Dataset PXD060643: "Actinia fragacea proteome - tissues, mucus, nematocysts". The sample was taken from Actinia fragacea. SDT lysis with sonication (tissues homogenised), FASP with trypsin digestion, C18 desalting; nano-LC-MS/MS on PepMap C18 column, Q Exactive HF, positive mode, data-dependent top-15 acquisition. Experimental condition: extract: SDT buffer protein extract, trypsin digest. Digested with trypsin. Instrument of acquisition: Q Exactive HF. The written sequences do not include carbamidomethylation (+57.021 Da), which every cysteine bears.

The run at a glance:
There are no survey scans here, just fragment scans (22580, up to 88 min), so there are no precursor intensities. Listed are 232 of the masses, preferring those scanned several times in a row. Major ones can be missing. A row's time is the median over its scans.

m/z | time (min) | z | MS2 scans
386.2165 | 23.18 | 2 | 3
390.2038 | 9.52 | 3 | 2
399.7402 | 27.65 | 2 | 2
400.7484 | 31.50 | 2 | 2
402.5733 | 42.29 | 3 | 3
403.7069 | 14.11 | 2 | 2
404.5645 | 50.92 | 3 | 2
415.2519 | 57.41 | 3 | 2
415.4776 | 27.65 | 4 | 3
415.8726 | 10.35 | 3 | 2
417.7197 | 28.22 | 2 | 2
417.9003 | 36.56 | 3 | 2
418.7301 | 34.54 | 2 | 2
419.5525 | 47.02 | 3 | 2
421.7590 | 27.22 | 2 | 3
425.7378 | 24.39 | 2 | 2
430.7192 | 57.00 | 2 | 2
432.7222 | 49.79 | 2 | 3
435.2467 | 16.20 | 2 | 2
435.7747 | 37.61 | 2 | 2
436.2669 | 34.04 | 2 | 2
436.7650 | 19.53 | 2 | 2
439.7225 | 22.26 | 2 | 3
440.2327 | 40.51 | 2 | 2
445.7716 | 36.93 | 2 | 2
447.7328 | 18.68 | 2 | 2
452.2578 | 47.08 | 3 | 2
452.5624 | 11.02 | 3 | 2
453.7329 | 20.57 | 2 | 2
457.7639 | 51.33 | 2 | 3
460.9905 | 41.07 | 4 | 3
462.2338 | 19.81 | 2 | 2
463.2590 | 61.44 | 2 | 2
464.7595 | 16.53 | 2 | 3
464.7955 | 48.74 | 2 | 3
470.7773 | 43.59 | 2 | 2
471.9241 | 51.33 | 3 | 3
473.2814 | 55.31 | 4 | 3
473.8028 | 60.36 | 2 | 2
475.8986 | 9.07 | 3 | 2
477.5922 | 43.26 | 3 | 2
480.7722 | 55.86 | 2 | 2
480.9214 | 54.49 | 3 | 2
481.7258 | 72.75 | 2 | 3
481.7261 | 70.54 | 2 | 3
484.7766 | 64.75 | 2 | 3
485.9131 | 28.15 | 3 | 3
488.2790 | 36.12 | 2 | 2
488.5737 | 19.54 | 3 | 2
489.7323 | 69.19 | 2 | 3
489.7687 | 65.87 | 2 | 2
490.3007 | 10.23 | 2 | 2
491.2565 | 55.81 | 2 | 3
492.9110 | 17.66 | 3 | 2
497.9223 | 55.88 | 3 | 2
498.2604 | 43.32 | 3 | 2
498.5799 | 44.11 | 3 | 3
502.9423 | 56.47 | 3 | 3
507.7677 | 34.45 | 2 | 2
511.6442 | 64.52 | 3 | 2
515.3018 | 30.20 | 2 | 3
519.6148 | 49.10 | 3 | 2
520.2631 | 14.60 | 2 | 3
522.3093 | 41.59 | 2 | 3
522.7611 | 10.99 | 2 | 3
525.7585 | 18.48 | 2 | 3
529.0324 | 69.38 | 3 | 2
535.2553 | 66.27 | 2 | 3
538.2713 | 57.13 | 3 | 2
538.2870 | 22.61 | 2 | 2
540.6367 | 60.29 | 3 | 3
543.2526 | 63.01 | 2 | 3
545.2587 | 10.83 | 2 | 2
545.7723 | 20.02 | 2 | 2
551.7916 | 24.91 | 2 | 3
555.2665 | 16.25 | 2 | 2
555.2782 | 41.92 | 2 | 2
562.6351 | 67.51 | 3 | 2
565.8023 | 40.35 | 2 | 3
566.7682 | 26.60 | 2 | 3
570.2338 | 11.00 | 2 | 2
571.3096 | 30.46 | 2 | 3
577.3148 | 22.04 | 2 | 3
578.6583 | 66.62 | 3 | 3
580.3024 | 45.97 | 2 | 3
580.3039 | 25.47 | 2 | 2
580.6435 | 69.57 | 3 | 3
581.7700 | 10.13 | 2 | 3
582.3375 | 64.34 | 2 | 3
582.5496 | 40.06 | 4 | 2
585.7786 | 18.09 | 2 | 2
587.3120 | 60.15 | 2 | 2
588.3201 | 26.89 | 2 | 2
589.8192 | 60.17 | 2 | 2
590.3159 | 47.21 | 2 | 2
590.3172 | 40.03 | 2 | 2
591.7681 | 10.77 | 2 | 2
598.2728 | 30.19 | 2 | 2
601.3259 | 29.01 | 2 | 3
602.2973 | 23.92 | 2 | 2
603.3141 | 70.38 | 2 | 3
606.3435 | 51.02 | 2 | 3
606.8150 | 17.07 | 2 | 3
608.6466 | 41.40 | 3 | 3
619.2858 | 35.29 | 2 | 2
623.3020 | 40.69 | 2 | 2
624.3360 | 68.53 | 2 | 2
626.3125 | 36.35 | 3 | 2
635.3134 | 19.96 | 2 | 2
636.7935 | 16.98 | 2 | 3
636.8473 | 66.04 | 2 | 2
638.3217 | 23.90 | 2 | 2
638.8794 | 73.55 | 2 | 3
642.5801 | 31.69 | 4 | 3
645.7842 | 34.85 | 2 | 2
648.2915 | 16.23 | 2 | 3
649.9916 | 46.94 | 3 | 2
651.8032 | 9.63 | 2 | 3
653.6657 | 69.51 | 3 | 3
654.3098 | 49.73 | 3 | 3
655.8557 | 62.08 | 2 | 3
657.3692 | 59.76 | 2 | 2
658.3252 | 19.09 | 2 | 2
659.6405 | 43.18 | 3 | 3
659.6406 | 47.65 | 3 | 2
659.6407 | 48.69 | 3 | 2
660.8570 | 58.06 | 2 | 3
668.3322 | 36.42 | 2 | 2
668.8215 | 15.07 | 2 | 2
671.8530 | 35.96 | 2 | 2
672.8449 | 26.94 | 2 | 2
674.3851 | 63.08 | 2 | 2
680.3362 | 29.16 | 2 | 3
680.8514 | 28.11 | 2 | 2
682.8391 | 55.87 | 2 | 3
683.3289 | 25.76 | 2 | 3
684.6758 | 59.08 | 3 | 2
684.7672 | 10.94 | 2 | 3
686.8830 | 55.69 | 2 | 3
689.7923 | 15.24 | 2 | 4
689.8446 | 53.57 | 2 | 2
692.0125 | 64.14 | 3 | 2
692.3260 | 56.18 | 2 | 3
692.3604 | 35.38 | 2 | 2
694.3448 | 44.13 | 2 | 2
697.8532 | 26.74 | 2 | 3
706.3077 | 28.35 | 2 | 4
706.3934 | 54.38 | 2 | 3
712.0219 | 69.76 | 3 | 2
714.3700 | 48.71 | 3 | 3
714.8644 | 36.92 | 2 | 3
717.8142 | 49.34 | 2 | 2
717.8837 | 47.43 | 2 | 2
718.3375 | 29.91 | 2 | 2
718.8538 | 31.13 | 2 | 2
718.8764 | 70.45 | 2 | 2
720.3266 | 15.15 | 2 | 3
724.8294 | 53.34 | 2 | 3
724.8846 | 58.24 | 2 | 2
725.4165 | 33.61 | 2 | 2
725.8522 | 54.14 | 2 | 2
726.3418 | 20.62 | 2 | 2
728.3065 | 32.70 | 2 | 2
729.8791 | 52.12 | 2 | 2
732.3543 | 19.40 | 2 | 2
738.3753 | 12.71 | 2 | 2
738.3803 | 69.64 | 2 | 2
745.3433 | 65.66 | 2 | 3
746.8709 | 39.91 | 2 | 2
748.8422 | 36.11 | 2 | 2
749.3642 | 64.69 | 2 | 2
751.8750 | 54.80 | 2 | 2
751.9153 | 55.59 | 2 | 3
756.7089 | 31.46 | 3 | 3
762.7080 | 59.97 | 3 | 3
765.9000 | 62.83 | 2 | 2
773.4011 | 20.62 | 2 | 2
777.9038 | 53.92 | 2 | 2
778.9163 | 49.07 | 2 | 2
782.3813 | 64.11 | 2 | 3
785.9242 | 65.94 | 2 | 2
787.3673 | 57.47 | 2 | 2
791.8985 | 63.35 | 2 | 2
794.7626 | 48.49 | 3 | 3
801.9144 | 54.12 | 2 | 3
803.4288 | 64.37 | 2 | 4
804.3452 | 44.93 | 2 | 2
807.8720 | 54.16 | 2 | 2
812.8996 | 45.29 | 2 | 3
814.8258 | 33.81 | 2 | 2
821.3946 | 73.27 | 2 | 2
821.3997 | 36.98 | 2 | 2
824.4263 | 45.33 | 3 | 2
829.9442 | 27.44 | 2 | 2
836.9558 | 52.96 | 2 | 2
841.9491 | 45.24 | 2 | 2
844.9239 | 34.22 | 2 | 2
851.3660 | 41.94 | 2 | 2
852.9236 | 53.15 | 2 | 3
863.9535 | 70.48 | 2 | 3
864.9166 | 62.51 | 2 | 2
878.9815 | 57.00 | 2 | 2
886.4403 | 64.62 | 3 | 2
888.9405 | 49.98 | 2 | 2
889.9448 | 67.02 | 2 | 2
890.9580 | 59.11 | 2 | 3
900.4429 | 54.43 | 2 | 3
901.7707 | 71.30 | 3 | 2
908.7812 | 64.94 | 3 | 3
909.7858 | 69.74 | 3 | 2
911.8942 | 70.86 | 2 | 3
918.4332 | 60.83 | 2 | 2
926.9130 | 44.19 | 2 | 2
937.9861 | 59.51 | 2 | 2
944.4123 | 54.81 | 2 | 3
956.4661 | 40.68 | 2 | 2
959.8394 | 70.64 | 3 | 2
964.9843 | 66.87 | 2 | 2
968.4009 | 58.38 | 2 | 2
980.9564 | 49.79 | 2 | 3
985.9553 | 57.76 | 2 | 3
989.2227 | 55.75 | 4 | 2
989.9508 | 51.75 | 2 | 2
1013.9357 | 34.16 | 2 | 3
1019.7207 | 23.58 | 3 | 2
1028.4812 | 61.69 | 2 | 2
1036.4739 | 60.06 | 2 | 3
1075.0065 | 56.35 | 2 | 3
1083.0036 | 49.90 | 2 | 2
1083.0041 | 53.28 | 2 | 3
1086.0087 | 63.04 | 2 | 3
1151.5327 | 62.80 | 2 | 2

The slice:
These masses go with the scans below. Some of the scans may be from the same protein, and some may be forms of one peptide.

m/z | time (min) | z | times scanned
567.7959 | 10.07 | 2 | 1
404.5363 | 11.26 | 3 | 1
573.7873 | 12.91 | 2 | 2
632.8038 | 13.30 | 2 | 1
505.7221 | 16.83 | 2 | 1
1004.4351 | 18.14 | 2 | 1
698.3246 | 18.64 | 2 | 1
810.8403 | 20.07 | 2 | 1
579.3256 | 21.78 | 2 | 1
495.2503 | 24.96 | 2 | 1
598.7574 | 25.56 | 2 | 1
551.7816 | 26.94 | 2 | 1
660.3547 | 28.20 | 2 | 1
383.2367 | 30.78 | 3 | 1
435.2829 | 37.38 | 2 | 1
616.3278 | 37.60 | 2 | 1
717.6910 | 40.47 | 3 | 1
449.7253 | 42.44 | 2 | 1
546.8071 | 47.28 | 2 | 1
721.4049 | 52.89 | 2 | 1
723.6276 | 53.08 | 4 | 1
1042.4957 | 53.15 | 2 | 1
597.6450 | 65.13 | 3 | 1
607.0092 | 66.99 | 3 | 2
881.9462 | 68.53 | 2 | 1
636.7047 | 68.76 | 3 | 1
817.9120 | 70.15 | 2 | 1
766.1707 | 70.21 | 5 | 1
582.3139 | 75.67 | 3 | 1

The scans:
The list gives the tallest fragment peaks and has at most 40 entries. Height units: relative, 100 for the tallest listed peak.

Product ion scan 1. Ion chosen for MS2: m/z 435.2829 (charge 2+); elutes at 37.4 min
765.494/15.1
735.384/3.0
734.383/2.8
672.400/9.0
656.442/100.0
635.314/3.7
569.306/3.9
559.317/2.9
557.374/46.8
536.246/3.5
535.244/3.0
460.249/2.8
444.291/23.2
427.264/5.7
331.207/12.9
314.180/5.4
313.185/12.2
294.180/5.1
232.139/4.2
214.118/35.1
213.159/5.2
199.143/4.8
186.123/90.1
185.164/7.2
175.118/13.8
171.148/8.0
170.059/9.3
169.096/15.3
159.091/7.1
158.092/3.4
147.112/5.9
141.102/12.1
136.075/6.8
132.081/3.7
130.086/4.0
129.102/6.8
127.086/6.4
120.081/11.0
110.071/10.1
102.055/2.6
What each peak is:
175.118	y1 +R
331.207	y3 +GV
444.291	y4 +L
557.374	y5 +I
656.442	y6 +V
214.118	b2 +NV
313.185	b3 +V
158.092	y1-NH3
314.180	y3-NH3
427.264	y4-NH3
186.123	a2
171.148	VV-CO internal
185.164	VI-CO internal
199.143	VV internal
213.159	VI internal
Assignment: NVVILGVR
Assignment confidence: 0.99

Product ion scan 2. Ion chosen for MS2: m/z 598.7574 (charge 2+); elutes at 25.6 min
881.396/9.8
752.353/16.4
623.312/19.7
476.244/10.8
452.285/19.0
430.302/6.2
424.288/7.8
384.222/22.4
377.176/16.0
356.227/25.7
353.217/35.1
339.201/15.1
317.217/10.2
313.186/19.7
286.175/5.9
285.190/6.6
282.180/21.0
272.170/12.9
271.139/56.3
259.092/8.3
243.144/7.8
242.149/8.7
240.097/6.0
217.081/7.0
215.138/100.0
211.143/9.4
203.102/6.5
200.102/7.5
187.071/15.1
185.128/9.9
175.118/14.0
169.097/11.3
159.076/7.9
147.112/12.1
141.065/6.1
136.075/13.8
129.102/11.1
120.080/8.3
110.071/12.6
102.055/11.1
What each peak is:
175.118	y1 +R
377.176	y3 +SD
476.244	y4 +V
623.312	y5 +F
752.353	y6 +E
881.396	y7 +E
187.071	b2 +AD
159.076	a2
102.055	immonium E
120.080	immonium F
Assignment: ADEEEFVSDR
Assignment confidence: 0.99

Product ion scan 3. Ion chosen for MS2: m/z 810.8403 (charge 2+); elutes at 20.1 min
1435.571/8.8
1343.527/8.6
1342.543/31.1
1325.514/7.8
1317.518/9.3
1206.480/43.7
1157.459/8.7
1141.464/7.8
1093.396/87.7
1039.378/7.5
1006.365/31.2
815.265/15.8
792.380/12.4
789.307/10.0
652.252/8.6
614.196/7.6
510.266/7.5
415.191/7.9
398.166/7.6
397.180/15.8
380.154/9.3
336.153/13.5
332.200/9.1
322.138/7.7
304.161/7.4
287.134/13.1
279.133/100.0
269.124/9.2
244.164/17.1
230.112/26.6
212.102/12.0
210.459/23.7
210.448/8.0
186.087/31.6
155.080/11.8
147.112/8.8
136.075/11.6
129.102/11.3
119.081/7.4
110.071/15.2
What each peak is:
279.133	y2 +PY
336.153	y3 +G
652.252	y7
789.307	y8 +H
1006.365	y10 +GC
1093.396	y11 +S
1206.480	y12 +I
1435.571	y14 +TQ
186.087	b2 +AN
287.134	b3 +T
415.191	b4 +Q
1141.464	b11
1342.543	b14 +SGG
1317.518	y13-NH3
269.124	b3-H2O
397.180	b4-H2O
398.166	b4-NH3
510.266	b5-H2O
1325.514	b14-NH3
155.080	GP internal
212.102	GGP internal
230.112	TQ internal
110.071	immonium H
136.075	immonium Y
Assignment: ANTQISGCHGDSGGPY
Assignment confidence: 0.99

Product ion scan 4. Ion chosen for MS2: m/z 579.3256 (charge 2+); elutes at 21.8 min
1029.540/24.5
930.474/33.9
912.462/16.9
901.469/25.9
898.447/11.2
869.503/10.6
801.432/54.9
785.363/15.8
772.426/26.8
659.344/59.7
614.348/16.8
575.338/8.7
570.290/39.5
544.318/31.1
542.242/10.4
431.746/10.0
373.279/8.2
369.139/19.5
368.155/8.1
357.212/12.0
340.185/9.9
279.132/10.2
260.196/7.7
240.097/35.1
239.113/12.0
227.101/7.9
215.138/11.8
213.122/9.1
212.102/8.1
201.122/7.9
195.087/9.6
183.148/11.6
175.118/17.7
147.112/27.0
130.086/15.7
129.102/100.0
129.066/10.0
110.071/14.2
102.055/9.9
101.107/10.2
What each peak is:
147.112	y1 +K
260.196	y2 +L
373.279	y3 +L
575.338	y5 +SD
801.432	y7 +PE
930.474	y8 +E
1029.540	y9 +V
357.212	b3 +KVE
785.363	b7
898.447	b8 +L
129.102	y1-H2O
130.086	y1-NH3
912.462	y8-H2O
340.185	b3-NH3
101.107	a1
542.242	PESDL internal
102.055	immonium E
Assignment: KVEPESDLLK
Assignment confidence: 0.99

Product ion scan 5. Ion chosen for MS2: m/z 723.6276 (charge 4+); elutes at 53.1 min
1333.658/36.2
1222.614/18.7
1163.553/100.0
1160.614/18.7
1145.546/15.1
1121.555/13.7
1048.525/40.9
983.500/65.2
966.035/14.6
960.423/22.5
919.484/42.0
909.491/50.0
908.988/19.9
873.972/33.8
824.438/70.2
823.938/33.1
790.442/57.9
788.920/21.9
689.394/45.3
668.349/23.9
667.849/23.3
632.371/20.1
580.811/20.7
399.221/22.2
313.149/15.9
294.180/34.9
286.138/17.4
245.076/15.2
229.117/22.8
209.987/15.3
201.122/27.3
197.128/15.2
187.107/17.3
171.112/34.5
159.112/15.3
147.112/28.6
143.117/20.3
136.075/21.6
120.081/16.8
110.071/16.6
What each peak is:
667.849	y11++
788.920	y13++ +Q(+0.98)I
824.438	y14++ +A
873.972	y15++ +V
909.491	y16++ +A
966.035	y17++ +I
187.107	b2 +VS
960.423	b10
1222.614	y22-NH3++
313.149	b4-H2O
159.112	a2
110.071	immonium H
136.075	immonium Y
668.349	y11++ isotope
Assignment: VSGSVGTEQDIAVAQ(+0.98)IITHPNYHSPLR selected as M+1
Assignment confidence: 0.45
Other candidates: VSGSVGTEQDIAVAQIITHPNYHSPLR selected as M+2 0.45

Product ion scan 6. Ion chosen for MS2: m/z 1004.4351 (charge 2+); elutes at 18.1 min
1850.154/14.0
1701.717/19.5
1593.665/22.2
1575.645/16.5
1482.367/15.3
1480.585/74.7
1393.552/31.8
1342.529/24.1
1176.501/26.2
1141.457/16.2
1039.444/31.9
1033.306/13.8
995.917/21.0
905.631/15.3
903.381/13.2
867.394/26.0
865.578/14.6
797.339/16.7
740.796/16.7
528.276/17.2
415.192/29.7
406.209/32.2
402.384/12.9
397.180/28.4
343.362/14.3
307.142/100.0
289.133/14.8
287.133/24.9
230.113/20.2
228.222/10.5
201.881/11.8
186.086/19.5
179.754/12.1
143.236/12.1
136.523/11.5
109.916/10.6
Compared with scan 3, the neutral mass is about 387.19 Da heavier. Shared peaks include that scan's b2, b3, b4, b11 and b14. Shifted by that mass: scan 3's y7 to 1039.444 (y10 here), y8 to 1176.501 (y11 here), y10 to 1393.552 (y13 here), y11 to 1480.585 (y14 here), y12 to 1593.665 (y15 here).
What each peak is:
307.142	y2 +CK
406.209	y3 +V
867.394	y8
1039.444	y10 +GD
1176.501	y11 +H
1393.552	y13 +GC
1480.585	y14 +S
740.796	y14++
1593.665	y15 +I
797.339	y15++
186.086	b2 +AN
287.133	b3 +T
415.192	b4 +Q
528.276	b5 +I
1141.457	b11
1342.529	b14 +SGG
1701.717	b17 +PYV
289.133	y2-H2O
1575.645	y15-H2O
903.381	y17-NH3++
397.180	b4-H2O
995.917	precursor-NH3++
230.113	TQ internal
Assignment: ANTQISGCHGDSGGPYVCK
Assignment confidence: 0.99

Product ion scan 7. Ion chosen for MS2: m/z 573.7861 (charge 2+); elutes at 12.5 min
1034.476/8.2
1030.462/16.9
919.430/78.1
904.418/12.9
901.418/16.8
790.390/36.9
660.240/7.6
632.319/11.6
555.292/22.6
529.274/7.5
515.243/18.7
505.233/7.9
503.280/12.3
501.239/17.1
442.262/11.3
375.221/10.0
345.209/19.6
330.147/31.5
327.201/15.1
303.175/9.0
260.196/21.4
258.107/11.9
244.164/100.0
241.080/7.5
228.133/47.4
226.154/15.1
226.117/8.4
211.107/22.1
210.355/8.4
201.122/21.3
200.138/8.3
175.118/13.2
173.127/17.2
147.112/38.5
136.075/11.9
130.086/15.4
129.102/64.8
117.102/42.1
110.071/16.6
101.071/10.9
What each peak is:
147.112	y1 +K
260.196	y2 +I
375.221	y3 +D
503.280	y4 +Q
632.319	y5 +E
790.390	y7 +GT
919.430	y8 +E
228.133	b2 +VQ
515.243	b5 +EGT
129.102	y1-H2O
130.086	y1-NH3
901.418	y8-H2O
1030.462	y9-NH3
211.107	b2-NH3
200.138	a2
258.107	QE internal
101.071	immonium Q
Assignment: VQEGTEQDIK
Assignment confidence: 0.99

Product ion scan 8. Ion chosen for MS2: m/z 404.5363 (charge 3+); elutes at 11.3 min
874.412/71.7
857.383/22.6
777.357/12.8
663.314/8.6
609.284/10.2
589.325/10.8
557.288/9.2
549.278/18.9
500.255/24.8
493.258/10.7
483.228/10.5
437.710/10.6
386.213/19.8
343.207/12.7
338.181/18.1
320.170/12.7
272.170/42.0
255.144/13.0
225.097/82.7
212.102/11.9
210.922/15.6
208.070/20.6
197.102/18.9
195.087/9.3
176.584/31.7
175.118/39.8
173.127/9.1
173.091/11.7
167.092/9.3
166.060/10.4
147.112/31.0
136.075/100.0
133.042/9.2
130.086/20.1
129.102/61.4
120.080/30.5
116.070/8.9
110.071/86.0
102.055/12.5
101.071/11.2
What each peak is:
175.118	y1 +R
272.170	y2 +P
386.213	y3 +N
500.255	y4 +N
663.314	y5 +Y
777.357	y6 +N
874.412	y7 +P
437.710	y7++
338.181	b3 +ISH
549.278	b5 +PN
255.144	y2-NH3
483.228	y4-NH3
857.383	y7-NH3
320.170	b3-H2O
173.127	a2
197.102	SH-CO internal
212.102	PN internal
225.097	SH internal
110.071	immonium H
136.075	immonium Y
Assignment: ISHPNYNNPR
Assignment confidence: 0.99

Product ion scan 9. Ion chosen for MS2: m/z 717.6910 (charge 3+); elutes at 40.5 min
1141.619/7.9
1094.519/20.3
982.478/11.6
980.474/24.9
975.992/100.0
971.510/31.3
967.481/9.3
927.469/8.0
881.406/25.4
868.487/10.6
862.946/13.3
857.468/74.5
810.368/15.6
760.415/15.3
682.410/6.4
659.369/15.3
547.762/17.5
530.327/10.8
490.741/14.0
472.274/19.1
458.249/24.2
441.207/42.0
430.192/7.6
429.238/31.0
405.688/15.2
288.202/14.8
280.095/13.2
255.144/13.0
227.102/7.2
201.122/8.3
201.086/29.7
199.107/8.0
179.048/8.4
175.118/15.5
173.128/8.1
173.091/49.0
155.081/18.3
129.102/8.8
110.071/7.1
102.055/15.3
What each peak is:
175.118	y1 +R
288.202	y2 +L
530.327	y4 +LE
659.369	y5 +E
760.415	y6 +T
857.468	y7 +P
429.238	y7++
971.510	y8 +N
1141.619	y10 +AV
862.946	y15++
927.469	y16++ +E
975.992	y17++ +P
201.086	b2 +AE
967.481	y17-NH3++
173.091	a2
199.107	PT internal
227.102	EP internal
102.055	immonium E
Assignment: AEPESRPQDAVNPTELELR
Assignment confidence: 0.99

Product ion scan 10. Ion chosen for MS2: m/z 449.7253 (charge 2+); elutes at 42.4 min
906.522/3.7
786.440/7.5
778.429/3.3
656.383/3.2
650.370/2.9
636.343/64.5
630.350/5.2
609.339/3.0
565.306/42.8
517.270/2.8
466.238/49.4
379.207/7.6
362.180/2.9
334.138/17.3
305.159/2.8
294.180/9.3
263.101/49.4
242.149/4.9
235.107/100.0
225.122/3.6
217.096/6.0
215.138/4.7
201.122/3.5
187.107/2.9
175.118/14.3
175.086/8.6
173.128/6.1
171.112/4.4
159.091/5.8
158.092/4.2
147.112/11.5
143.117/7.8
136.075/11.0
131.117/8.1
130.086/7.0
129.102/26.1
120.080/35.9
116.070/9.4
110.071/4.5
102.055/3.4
What each peak is:
175.118	y1 +R
379.207	y3 +GF
466.238	y4 +S
565.306	y5 +V
636.343	y6 +A
263.101	b2 +DF
334.138	b3 +A
158.092	y1-NH3
305.159	y2-NH3
362.180	y3-NH3
235.107	a2
143.117	AV-CO internal
171.112	AV internal
187.107	VS internal
120.080	immonium F
Assignment: DFAVSGFR
Assignment confidence: 0.99

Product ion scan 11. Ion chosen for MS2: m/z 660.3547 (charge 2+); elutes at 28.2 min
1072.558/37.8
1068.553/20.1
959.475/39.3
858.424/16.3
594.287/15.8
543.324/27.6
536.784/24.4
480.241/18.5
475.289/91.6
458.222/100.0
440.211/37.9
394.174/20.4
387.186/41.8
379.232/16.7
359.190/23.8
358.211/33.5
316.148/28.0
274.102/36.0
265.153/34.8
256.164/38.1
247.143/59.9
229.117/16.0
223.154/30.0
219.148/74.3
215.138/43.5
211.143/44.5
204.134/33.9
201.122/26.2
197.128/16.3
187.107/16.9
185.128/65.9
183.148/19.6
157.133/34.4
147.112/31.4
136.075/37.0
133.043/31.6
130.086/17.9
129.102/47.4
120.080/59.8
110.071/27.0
What each peak is:
147.112	y1 +K
204.134	y2 +G
247.143	b2 +FV
129.102	y1-H2O
130.086	y1-NH3
187.107	y2-NH3
219.148	a2
256.164	VVG internal
110.071	immonium H
120.080	immonium F
133.043	immonium C(cam)
Assignment: FVITASHCVVGK selected as M+2
Assignment confidence: 0.40
Other candidates: anything else 0.60

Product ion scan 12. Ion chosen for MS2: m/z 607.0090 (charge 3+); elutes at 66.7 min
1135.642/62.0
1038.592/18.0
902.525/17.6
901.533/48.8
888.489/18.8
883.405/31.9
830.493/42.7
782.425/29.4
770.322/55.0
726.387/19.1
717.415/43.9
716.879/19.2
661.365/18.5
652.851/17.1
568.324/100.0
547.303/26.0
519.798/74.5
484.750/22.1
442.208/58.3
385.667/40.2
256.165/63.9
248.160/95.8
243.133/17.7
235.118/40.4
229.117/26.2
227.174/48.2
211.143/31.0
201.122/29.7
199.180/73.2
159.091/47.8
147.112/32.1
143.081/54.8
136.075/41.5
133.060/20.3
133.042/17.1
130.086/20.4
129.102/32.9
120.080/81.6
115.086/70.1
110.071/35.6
What each peak is: none
Assignment: no confident match

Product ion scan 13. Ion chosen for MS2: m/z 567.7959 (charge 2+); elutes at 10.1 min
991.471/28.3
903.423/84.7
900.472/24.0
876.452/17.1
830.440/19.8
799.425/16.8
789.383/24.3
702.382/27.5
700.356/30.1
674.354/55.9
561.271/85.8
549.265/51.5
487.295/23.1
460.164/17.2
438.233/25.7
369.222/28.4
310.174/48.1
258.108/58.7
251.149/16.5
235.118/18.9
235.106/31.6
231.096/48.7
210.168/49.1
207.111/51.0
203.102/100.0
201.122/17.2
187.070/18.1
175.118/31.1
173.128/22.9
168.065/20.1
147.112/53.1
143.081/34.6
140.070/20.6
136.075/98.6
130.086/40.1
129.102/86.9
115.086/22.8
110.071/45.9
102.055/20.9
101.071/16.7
What each peak is:
147.112	y1 +K
700.356	y6
799.425	y7 +V
900.472	y8 +T
235.106	b2 +YA
129.102	y1-H2O
130.086	y1-NH3
207.111	a2
102.055	immonium E
110.071	immonium H
136.075	immonium Y
Assignment: YATVTHVESK
Assignment confidence: 0.70
Other candidates: anything else 0.30

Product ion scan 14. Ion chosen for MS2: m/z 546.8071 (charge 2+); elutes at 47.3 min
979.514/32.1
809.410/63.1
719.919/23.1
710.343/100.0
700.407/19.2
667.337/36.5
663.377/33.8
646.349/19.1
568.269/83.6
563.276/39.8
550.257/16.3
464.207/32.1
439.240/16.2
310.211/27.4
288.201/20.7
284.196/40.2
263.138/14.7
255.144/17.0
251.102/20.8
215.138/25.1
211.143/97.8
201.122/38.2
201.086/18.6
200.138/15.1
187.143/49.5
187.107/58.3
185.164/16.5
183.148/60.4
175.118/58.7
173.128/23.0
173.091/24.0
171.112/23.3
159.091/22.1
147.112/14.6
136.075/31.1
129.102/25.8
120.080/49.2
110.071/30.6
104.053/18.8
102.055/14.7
What each peak is:
175.118	y1 +R
464.207	y4 +SSD
563.276	y5 +V
710.343	y6 +F
809.410	y7 +V
979.514	y9 +GI
171.112	b2 +IG
284.196	b3 +I
120.080	immonium F
Assignment: IGIVFVSSDR
Assignment confidence: 0.99

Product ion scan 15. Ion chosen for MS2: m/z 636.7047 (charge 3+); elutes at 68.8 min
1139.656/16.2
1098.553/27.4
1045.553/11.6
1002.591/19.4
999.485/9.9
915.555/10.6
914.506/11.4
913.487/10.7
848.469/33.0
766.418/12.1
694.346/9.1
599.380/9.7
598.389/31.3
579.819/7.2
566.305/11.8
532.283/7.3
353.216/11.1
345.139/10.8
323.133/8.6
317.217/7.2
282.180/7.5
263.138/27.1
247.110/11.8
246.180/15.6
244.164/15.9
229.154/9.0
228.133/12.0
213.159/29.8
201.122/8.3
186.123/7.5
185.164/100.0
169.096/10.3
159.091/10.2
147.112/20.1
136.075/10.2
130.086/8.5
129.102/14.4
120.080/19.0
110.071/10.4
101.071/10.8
What each peak is:
147.112	y1 +K
246.180	y2 +V
317.217	y3 +A
598.389	y6 +PAL
915.555	y9 +FAV
1002.591	y10 +S
1139.656	y11 +H
848.469	y17++
213.159	b2 +LV
129.102	y1-H2O
130.086	y1-NH3
229.154	y2-NH3
353.216	b4-H2O
185.164	a2
169.096	PA internal
201.122	VT internal
282.180	PAL internal
345.139	TGAD internal
110.071	immonium H
120.080	immonium F
Assignment: LVTGADVLHSFAVPALAVK
Assignment confidence: 0.90

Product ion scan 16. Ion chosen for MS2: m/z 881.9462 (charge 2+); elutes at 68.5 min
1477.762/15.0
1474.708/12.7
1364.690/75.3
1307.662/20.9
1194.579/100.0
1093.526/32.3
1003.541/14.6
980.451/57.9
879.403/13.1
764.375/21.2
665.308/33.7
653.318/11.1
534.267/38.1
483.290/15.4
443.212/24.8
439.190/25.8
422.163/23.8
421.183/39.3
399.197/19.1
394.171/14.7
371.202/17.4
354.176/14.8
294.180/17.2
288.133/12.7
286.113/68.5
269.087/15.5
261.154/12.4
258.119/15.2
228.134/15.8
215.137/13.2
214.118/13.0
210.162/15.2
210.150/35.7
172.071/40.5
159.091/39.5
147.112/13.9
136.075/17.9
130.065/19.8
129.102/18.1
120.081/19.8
What each peak is:
147.112	y1 +K
261.154	y3 +GG
421.183	y4 +C
534.267	y5 +L
665.308	y6 +M
764.375	y7 +V
879.403	y8 +D
980.451	y9 +T
1093.526	y10 +I
1194.579	y11 +T
1307.662	y12 +I
1364.690	y13 +G
1477.762	y14 +I
172.071	b2 +NG
286.113	b3 +N
399.197	b4 +I
129.102	y1-H2O
269.087	b3-NH3
439.190	b5-NH3
653.318	b7-NH3
258.119	a3
371.202	a4
215.137	IT internal
228.134	NI internal
Assignment: NGNIGITITDVMLCGGK
Assignment confidence: 0.99

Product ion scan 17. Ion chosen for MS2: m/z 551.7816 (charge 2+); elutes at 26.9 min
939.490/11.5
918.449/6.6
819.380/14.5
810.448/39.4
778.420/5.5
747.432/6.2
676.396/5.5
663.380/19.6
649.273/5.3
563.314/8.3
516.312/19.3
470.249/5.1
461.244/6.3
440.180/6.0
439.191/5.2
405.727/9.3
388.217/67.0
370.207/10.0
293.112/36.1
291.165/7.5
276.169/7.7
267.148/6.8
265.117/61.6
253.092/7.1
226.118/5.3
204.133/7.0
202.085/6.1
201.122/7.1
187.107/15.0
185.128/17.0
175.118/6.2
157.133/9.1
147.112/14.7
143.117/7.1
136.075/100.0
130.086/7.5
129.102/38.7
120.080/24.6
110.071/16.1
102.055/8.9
What each peak is:
147.112	y1 +K
204.133	y2 +G
291.165	y3 +S
388.217	y4 +P
516.312	y5 +K
663.380	y6 +F
810.448	y7 +F
405.727	y7++
939.490	y8 +E
470.249	y8++
293.112	b2 +YE
440.180	b3 +F
129.102	y1-H2O
130.086	y1-NH3
187.107	y2-NH3
370.207	y4-H2O
461.244	y8-H2O++
265.117	a2
276.169	FK internal
102.055	immonium E
120.080	immonium F
136.075	immonium Y
Assignment: YEFFKPSGK
Assignment confidence: 0.99

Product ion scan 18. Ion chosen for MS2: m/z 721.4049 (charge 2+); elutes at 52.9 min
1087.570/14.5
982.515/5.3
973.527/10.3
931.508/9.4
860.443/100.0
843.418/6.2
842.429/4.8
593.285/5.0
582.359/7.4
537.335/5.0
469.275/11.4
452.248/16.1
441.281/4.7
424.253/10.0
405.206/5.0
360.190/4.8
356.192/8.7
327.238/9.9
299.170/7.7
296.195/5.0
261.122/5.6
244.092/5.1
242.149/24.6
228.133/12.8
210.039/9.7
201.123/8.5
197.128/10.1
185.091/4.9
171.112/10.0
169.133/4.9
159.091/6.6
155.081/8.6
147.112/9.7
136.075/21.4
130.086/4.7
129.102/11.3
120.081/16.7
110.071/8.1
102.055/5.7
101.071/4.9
What each peak is:
147.112	y1 +K
405.206	y4 +GSN
593.285	y6 +ST
860.443	y9 +PGL
973.527	y10 +I
1087.570	y11 +N
171.112	b2 +IG
242.149	b3 +A
469.275	b5 +IN
582.359	b6 +I
129.102	y1-H2O
130.086	y1-NH3
842.429	y9-H2O
843.418	y9-NH3
452.248	b5-NH3
441.281	a5
155.081	PG internal
201.123	LS internal
228.133	IN internal
299.170	AIN internal
356.192	GAIN internal
Assignment: IGAINIPGLSTGSNK
Assignment confidence: 0.99

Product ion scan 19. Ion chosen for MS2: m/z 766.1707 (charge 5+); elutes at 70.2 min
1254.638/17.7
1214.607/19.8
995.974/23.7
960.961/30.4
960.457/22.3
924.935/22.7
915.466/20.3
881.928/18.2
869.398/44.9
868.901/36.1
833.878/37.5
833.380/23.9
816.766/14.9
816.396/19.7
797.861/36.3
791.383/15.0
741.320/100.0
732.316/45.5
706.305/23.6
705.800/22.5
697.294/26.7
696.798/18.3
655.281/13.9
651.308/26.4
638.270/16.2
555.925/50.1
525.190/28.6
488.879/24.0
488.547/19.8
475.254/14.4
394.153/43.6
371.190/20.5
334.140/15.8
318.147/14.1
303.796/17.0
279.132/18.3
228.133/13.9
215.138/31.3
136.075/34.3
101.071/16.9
What each peak is:
816.396	y7
915.466	y8 +V
1214.607	y11 +DAI
924.935	y17++
960.457	y18++ +A
995.974	y19++ +A
655.281	b12++
705.800	b13++ +T
741.320	b14++ +A
797.861	b15++ +I
833.380	b16++ +A
555.925	b16+++
868.901	b17++ +A
791.383	y15-NH3++
706.305	b6-H2O
696.798	b13-H2O++
697.294	b13-NH3++
732.316	b14-H2O++
215.138	LT internal
371.190	ADAI internal
101.071	immonium Q
136.075	immonium Y
833.878	b16++ isotope
869.398	b17++ isotope
960.961	y18++ isotope
Assignment: HSMDRPADAQEATAIAAVAASYQANADAIVCLTHTGK selected as M+1
Assignment confidence: 0.90

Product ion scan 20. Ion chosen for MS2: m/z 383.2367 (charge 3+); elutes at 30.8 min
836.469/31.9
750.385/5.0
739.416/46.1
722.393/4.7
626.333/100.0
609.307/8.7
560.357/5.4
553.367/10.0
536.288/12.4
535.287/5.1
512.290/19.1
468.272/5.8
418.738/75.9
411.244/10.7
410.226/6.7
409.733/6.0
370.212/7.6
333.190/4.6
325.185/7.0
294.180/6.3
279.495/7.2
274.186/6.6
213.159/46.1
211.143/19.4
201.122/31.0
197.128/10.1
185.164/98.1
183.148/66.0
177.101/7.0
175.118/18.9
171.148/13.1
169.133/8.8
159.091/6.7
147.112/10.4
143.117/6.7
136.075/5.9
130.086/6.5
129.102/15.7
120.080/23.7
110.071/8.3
What each peak is:
175.118	y1 +R
274.186	y2 +V
411.244	y3 +H
512.290	y4 +T
626.333	y5 +N
739.416	y6 +I
370.212	y6++
836.469	y7 +P
418.738	y7++
279.495	y7+++
468.272	y8++ +V
213.159	b2 +LV
609.307	y5-NH3
722.393	y6-NH3
409.733	y7-H2O++
410.226	y7-NH3++
185.164	a2
169.133	VP-CO internal
183.148	PI-CO internal
197.128	VP internal
211.143	PI internal
325.185	PIN internal
110.071	immonium H
Assignment: LVVPINTHVR
Assignment confidence: 0.99

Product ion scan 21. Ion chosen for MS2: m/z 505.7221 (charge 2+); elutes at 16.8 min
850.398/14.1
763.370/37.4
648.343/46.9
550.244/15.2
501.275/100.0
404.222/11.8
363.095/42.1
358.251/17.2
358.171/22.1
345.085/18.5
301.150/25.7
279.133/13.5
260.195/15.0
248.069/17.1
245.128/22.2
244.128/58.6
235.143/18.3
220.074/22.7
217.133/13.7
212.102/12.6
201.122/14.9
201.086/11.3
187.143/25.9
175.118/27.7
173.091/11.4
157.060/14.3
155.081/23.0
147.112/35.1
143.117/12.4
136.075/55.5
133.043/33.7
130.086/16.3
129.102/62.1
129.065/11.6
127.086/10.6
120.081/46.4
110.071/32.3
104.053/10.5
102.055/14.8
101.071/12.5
What each peak is:
175.118	y1 +R
404.222	y4 +AGT
501.275	y5 +P
648.343	y6 +F
763.370	y7 +D
850.398	y8 +S
248.069	b2 +CS
363.095	b3 +D
345.085	b3-H2O
133.043	a1
220.074	a2
101.071	AG-CO internal
129.065	AG internal
217.133	FP-CO internal
245.128	FP internal
120.081	immonium F
Assignment: CSDFPAGTR
Assignment confidence: 0.99

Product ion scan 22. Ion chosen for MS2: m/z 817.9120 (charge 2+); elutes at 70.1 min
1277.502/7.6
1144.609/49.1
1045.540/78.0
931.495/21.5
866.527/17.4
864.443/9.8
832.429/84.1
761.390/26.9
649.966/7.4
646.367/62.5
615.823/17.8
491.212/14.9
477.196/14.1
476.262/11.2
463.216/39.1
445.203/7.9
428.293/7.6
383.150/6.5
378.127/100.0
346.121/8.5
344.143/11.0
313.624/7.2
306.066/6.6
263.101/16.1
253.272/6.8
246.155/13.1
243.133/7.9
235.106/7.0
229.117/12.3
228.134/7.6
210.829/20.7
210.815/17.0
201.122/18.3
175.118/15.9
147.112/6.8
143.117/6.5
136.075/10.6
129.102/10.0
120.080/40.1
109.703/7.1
What each peak is:
175.118	y1 +R
246.155	y2 +A
476.262	y4 +MV
646.367	y6 +GI
761.390	y7 +D
832.429	y8 +A
931.495	y9 +V
1045.540	y10 +N
1144.609	y11 +V
263.101	b2 +FD
378.127	b3 +D
491.212	b4 +I
235.106	a2
463.216	a4
201.122	DI-CO internal
229.117	DI internal
344.143	DDI internal
120.080	immonium F
Assignment: FDDIVNVADGIMVAR
Assignment confidence: 0.99

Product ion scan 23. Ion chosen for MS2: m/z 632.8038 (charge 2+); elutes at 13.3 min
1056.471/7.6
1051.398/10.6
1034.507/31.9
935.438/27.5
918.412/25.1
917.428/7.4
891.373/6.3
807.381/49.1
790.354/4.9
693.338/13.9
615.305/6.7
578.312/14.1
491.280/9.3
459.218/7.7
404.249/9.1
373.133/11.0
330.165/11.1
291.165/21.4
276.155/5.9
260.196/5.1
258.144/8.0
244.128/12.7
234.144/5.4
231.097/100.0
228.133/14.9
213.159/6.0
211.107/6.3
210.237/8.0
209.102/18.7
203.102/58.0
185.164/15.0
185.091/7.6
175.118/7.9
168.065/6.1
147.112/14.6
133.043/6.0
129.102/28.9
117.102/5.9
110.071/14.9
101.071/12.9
What each peak is:
147.112	y1 +K
234.144	y2 +S
291.165	y3 +G
404.249	y4 +L
491.280	y5 +S
578.312	y6 +S
693.338	y7 +D
807.381	y8 +N
935.438	y9 +Q
1034.507	y10 +V
231.097	b2 +TE
330.165	b3 +V
129.102	y1-H2O
790.354	y8-NH3
917.428	y9-H2O
918.412	y9-NH3
459.218	y9-H2O++
203.102	a2
228.133	VQ internal
258.144	SLG internal
101.071	immonium Q
Assignment: TEVQNDSSLGSK
Assignment confidence: 0.99

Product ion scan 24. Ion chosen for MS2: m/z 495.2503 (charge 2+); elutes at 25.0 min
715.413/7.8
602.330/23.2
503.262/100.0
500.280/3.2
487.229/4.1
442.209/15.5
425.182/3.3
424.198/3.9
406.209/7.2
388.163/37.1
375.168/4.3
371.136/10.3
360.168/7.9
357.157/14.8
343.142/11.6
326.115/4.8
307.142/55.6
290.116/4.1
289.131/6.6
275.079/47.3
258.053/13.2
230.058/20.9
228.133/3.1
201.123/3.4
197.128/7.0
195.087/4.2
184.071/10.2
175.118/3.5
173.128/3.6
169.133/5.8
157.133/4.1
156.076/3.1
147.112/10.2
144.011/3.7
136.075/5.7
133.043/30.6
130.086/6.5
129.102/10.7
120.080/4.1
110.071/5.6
What each peak is:
147.112	y1 +K
307.142	y2 +C
406.209	y3 +V
503.262	y4 +P
602.330	y5 +V
715.413	y6 +L
275.079	b2 +CN
388.163	b3 +L
487.229	b4 +V
129.102	y1-H2O
130.086	y1-NH3
289.131	y2-H2O
290.116	y2-NH3
258.053	b2-NH3
371.136	b3-NH3
133.043	a1
360.168	a3
169.133	VP-CO internal
197.128	VP internal
228.133	NL internal
357.157	PVC internal
Assignment: CNLVPVCK
Assignment confidence: 0.99

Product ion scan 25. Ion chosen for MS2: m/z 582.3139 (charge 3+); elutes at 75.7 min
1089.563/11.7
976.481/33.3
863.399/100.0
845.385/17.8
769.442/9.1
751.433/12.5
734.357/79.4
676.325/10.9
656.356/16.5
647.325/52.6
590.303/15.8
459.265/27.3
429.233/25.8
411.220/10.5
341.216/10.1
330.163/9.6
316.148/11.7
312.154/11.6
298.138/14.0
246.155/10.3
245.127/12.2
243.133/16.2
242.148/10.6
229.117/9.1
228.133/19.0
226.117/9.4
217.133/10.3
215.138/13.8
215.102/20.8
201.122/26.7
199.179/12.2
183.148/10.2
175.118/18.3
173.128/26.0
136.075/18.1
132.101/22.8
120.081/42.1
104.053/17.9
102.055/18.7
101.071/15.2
What each peak is:
175.118	y1 +R
246.155	y2 +A
459.265	y4 +NV
590.303	y5 +M
647.325	y6 +G
734.357	y7 +S
863.399	y8 +E
976.481	y9 +I
1089.563	y10 +L
215.102	b2 +VD
316.148	b3 +T
429.233	b4 +I
656.356	b6 +VQ
769.442	b7 +L
845.385	y8-H2O
298.138	b3-H2O
411.220	b4-H2O
751.433	b7-H2O
215.138	TI internal
228.133	VQ internal
242.148	QL internal
243.133	IE internal
312.154	DTI-H2O internal
330.163	DTI internal
341.216	IVQ internal
101.071	immonium Q
102.055	immonium E
104.053	immonium M
Assignment: VDTIVQLIESGMNVAR
Assignment confidence: 0.99

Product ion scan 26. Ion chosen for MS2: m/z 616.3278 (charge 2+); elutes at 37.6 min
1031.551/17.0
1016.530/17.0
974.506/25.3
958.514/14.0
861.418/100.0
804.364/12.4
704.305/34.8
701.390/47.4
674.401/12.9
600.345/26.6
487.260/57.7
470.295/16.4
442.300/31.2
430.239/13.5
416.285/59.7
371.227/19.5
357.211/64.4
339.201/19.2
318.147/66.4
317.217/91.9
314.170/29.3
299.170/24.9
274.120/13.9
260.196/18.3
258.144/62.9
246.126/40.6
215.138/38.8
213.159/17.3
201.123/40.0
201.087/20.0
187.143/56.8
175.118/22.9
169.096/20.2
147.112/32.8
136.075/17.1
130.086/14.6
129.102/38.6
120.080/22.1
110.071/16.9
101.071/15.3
What each peak is:
175.118	y1 +R
430.239	y4 +PAS
487.260	y5 +G
600.345	y6 +I
701.390	y7 +T
861.418	y8 +C
974.506	y9 +I
258.144	b3 +SGL
371.227	b4 +I
339.201	IGPA internal
Assignment: SGLICTIGPASR
Assignment confidence: 0.99

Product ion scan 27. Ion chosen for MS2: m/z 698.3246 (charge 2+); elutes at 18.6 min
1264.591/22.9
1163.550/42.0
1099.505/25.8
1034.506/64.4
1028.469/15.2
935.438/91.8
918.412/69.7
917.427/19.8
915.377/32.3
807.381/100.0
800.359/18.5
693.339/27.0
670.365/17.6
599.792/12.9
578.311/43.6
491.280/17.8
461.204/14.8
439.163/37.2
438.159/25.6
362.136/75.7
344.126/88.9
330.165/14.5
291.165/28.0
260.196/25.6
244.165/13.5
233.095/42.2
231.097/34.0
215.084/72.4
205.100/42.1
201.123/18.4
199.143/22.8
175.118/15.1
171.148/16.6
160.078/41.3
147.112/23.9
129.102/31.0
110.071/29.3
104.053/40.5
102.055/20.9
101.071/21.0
Against scan 23, this peptide measures about 131.04 Da heavier. Recurring here: that scan's y1, y3, y5, y6, y7, y8, y9 and y10. Shifted by that mass: that scan's b2 to 362.136 (b3 here), b3 to 461.204 (b4 here).
What each peak is:
147.112	y1 +K
291.165	y3 +GS
491.280	y5 +SL
578.311	y6 +S
693.339	y7 +D
807.381	y8 +N
935.438	y9 +Q
1034.506	y10 +V
1163.550	y11 +E
1264.591	y12 +T
233.095	b2 +MT
362.136	b3 +E
461.204	b4 +V
129.102	y1-H2O
917.427	y9-H2O
918.412	y9-NH3
215.084	b2-H2O
344.126	b3-H2O
205.100	a2
201.123	SL internal
231.097	TE internal
330.165	TEV internal
101.071	immonium Q
102.055	immonium E
104.053	immonium M
Assignment: MTEVQNDSSLGSK
Assignment confidence: 0.99

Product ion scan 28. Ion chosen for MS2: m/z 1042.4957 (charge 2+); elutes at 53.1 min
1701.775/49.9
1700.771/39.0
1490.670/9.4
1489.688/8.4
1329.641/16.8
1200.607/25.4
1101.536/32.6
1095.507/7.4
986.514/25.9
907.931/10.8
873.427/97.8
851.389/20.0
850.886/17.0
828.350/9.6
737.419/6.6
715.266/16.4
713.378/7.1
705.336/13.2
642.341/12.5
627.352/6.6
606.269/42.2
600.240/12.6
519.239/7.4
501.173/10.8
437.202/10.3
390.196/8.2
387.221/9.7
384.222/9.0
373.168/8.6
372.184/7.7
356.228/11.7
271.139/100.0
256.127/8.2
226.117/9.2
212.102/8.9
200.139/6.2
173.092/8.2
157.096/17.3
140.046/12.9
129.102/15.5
What each peak is:
390.196	y3 +QDK
519.239	y4 +E
606.269	y5 +S
705.336	y6 +V
873.427	y8 +PA
986.514	y9 +L
1101.536	y10 +D
1200.607	y11 +V
1329.641	y12 +E
1489.688	y13 +C
1700.771	y15 +PN
850.886	y15++
157.096	b2 +GV
271.139	b3 +N
384.222	b4 +L
372.184	y3-H2O
373.168	y3-NH3
129.102	a2
356.228	a4
212.102	PN internal
501.173	PNCE internal
600.240	PNCEV internal
715.266	PNCEVD internal
851.389	y15++ isotope
1701.775	y15 isotope
Assignment: GVNLPNCEVDLPAVSEQDK
Assignment confidence: 0.90

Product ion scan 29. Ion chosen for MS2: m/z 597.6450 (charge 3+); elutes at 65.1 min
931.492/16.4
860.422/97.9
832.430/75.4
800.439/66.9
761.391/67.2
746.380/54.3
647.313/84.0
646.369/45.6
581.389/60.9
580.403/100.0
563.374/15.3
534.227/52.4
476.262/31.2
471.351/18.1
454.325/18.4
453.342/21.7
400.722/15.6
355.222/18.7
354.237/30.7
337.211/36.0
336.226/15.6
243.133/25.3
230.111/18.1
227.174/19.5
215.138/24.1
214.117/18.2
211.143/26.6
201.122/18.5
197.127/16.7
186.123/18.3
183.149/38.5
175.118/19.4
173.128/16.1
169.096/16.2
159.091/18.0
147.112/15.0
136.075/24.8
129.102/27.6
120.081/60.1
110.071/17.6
Compared with scan 22, this peptide measures about 156.10 Da heavier. Shared peaks include scan 22's y1, y4, y6, y7, y8 and y9. Shifted by that mass: that scan's b3 to 534.227 (b4 here), b4 to 647.313 (b5 here).
What each peak is:
175.118	y1 +R
476.262	y4 +MVA
646.369	y6 +GI
761.391	y7 +D
832.430	y8 +A
931.492	y9 +V
534.227	b4
647.313	b5 +I
746.380	b6 +V
860.422	b7 +N
186.123	VN-CO internal
214.117	VN internal
120.081	immonium F
Assignment: RFDDIVNVADGIMVAR
Assignment confidence: 0.99

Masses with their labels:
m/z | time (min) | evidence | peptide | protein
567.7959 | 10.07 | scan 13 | YATVTHVESK (uncertain) | Tight junction protein ZO-1-like isoform X1 (A0A6P8J083), if the peptide is right
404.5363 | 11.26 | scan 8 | ISHPNYNNPR | LOW QUALITY PROTEIN: MAM and LDL-receptor class A domain-containing protein 2-like (A0A6P8HPJ0)
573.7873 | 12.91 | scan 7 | VQEGTEQDIK | LOW QUALITY PROTEIN: MAM and LDL-receptor class A domain-containing protein 2-like (A0A6P8HPJ0)
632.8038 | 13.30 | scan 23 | TEVQNDSSLGSK | Pyruvate kinase (A0A6P8I9C5)
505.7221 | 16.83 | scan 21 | CSDFPAGTR | Uncharacterized protein LOC116299648 (A0A6P8IDF1)
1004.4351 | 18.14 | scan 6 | ANTQISGCHGDSGGPYVCK | LOW QUALITY PROTEIN: MAM and LDL-receptor class A domain-containing protein 2-like (A0A6P8HPJ0)
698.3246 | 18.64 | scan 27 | MTEVQNDSSLGSK | Pyruvate kinase (A0A6P8I9C5)
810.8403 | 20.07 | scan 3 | ANTQISGCHGDSGGPY | LOW QUALITY PROTEIN: MAM and LDL-receptor class A domain-containing protein 2-like (A0A6P8HPJ0)
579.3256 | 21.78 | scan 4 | KVEPESDLLK | Tight junction protein ZO-1-like isoform X1 (A0A6P8J083)
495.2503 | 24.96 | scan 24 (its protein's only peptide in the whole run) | CNLVPVCK | Serine/arginine repetitive matrix protein 1-like isoform X1 (A0A6P8I8B3) (rests on one peptide)
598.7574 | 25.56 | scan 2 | ADEEEFVSDR | Clathrin light chain (A0A6P8HQW3)
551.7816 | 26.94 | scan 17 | YEFFKPSGK | Uncharacterized protein LOC116299648 (A0A6P8IDF1)
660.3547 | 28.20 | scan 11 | FVITASHCVVGK selected as M+2 (only a guess) | LOW QUALITY PROTEIN: MAM and LDL-receptor class A domain-containing protein 2-like (A0A6P8HPJ0), if the peptide is right
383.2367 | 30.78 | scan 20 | LVVPINTHVR | COX2
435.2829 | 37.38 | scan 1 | NVVILGVR | LOW QUALITY PROTEIN: MAM and LDL-receptor class A domain-containing protein 2-like (A0A6P8HPJ0)
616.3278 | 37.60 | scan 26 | SGLICTIGPASR | Pyruvate kinase (A0A6P8I9C5)
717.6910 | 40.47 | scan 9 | AEPESRPQDAVNPTELELR | Tight junction protein ZO-1-like isoform X1 (A0A6P8J083)
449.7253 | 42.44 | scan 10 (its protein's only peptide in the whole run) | DFAVSGFR | Probable inactive 1-aminocyclopropane-1-carboxylate synthase-like protein 2 (A0A6P8JCK1) (rests on one peptide)
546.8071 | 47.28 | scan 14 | IGIVFVSSDR | Nucleoredoxin-like protein 2 (A0A6P8IE83)
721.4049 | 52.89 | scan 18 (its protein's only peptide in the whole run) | IGAINIPGLSTGSNK | Dedicator of cytokinesis protein 7-like (A0A6P8IJN2) (rests on one peptide)
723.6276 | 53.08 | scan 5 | VSGSVGTEQDIAVAQ(+0.98)IITHPNYHSPLR selected as M+1 (uncertain) | LOW QUALITY PROTEIN: MAM and LDL-receptor class A domain-containing protein 2-like (A0A6P8HPJ0)
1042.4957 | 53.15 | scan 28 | GVNLPNCEVDLPAVSEQDK | Pyruvate kinase (A0A6P8I9C5)
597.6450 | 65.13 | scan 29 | RFDDIVNVADGIMVAR | Pyruvate kinase (A0A6P8I9C5)
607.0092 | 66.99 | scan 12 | unknown | -
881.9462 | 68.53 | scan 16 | NGNIGITITDVMLCGGK | LOW QUALITY PROTEIN: MAM and LDL-receptor class A domain-containing protein 2-like (A0A6P8HPJ0)
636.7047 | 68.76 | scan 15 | LVTGADVLHSFAVPALAVK | COX2
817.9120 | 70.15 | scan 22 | FDDIVNVADGIMVAR | Pyruvate kinase (A0A6P8I9C5)
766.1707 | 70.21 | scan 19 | HSMDRPADAQEATAIAAVAASYQANADAIVCLTHTGK selected as M+1 | Pyruvate kinase (A0A6P8I9C5)
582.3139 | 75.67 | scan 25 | VDTIVQLIESGMNVAR | Pyruvate kinase (A0A6P8I9C5)

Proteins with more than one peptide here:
- Scans 1, 3, 5, 6, 7, 8 and 16: 7 peptides of LOW QUALITY PROTEIN: MAM and LDL-receptor class A domain-containing protein 2-like (LOC116291549, A0A6P8HPJ0, Actinia tenebrosa). These scans cover residues 61-70, 157-192, 372-379, 480-506 and 783-792 of its 1138 residues. Scan 11 may belong here too.
- Scans 4 and 9: 2 peptides of Tight junction protein ZO-1-like isoform X1 (LOC116307187, A0A6P8J083, Actinia tenebrosa). These scans cover residues 1255-1273 and 1281-1290 of its 1685 residues. Scan 13 may belong here too.
- Scans 15 and 20: 2 peptides of Cytochrome c oxidase subunit 2 (COX2, A0A5J6CZD4, Actinia tenebrosa). These scans cover residues 161-170 and 172-190 of its 246 residues.
- Scans 17 and 21: 2 peptides of Uncharacterized protein LOC116299648 (LOC116299648, A0A6P8IDF1, Actinia tenebrosa). These scans cover residues 72-80 and 87-95 of its 235 residues.
- Scans 19, 22, 23, 25, 26, 27, 28 and 29: 8 peptides of Pyruvate kinase (LOC116300021, A0A6P8I9C5, Actinia tenebrosa). These scans cover residues 48-59, 61-76, 192-204, 206-224, 277-292 and 398-434 of its 553 residues.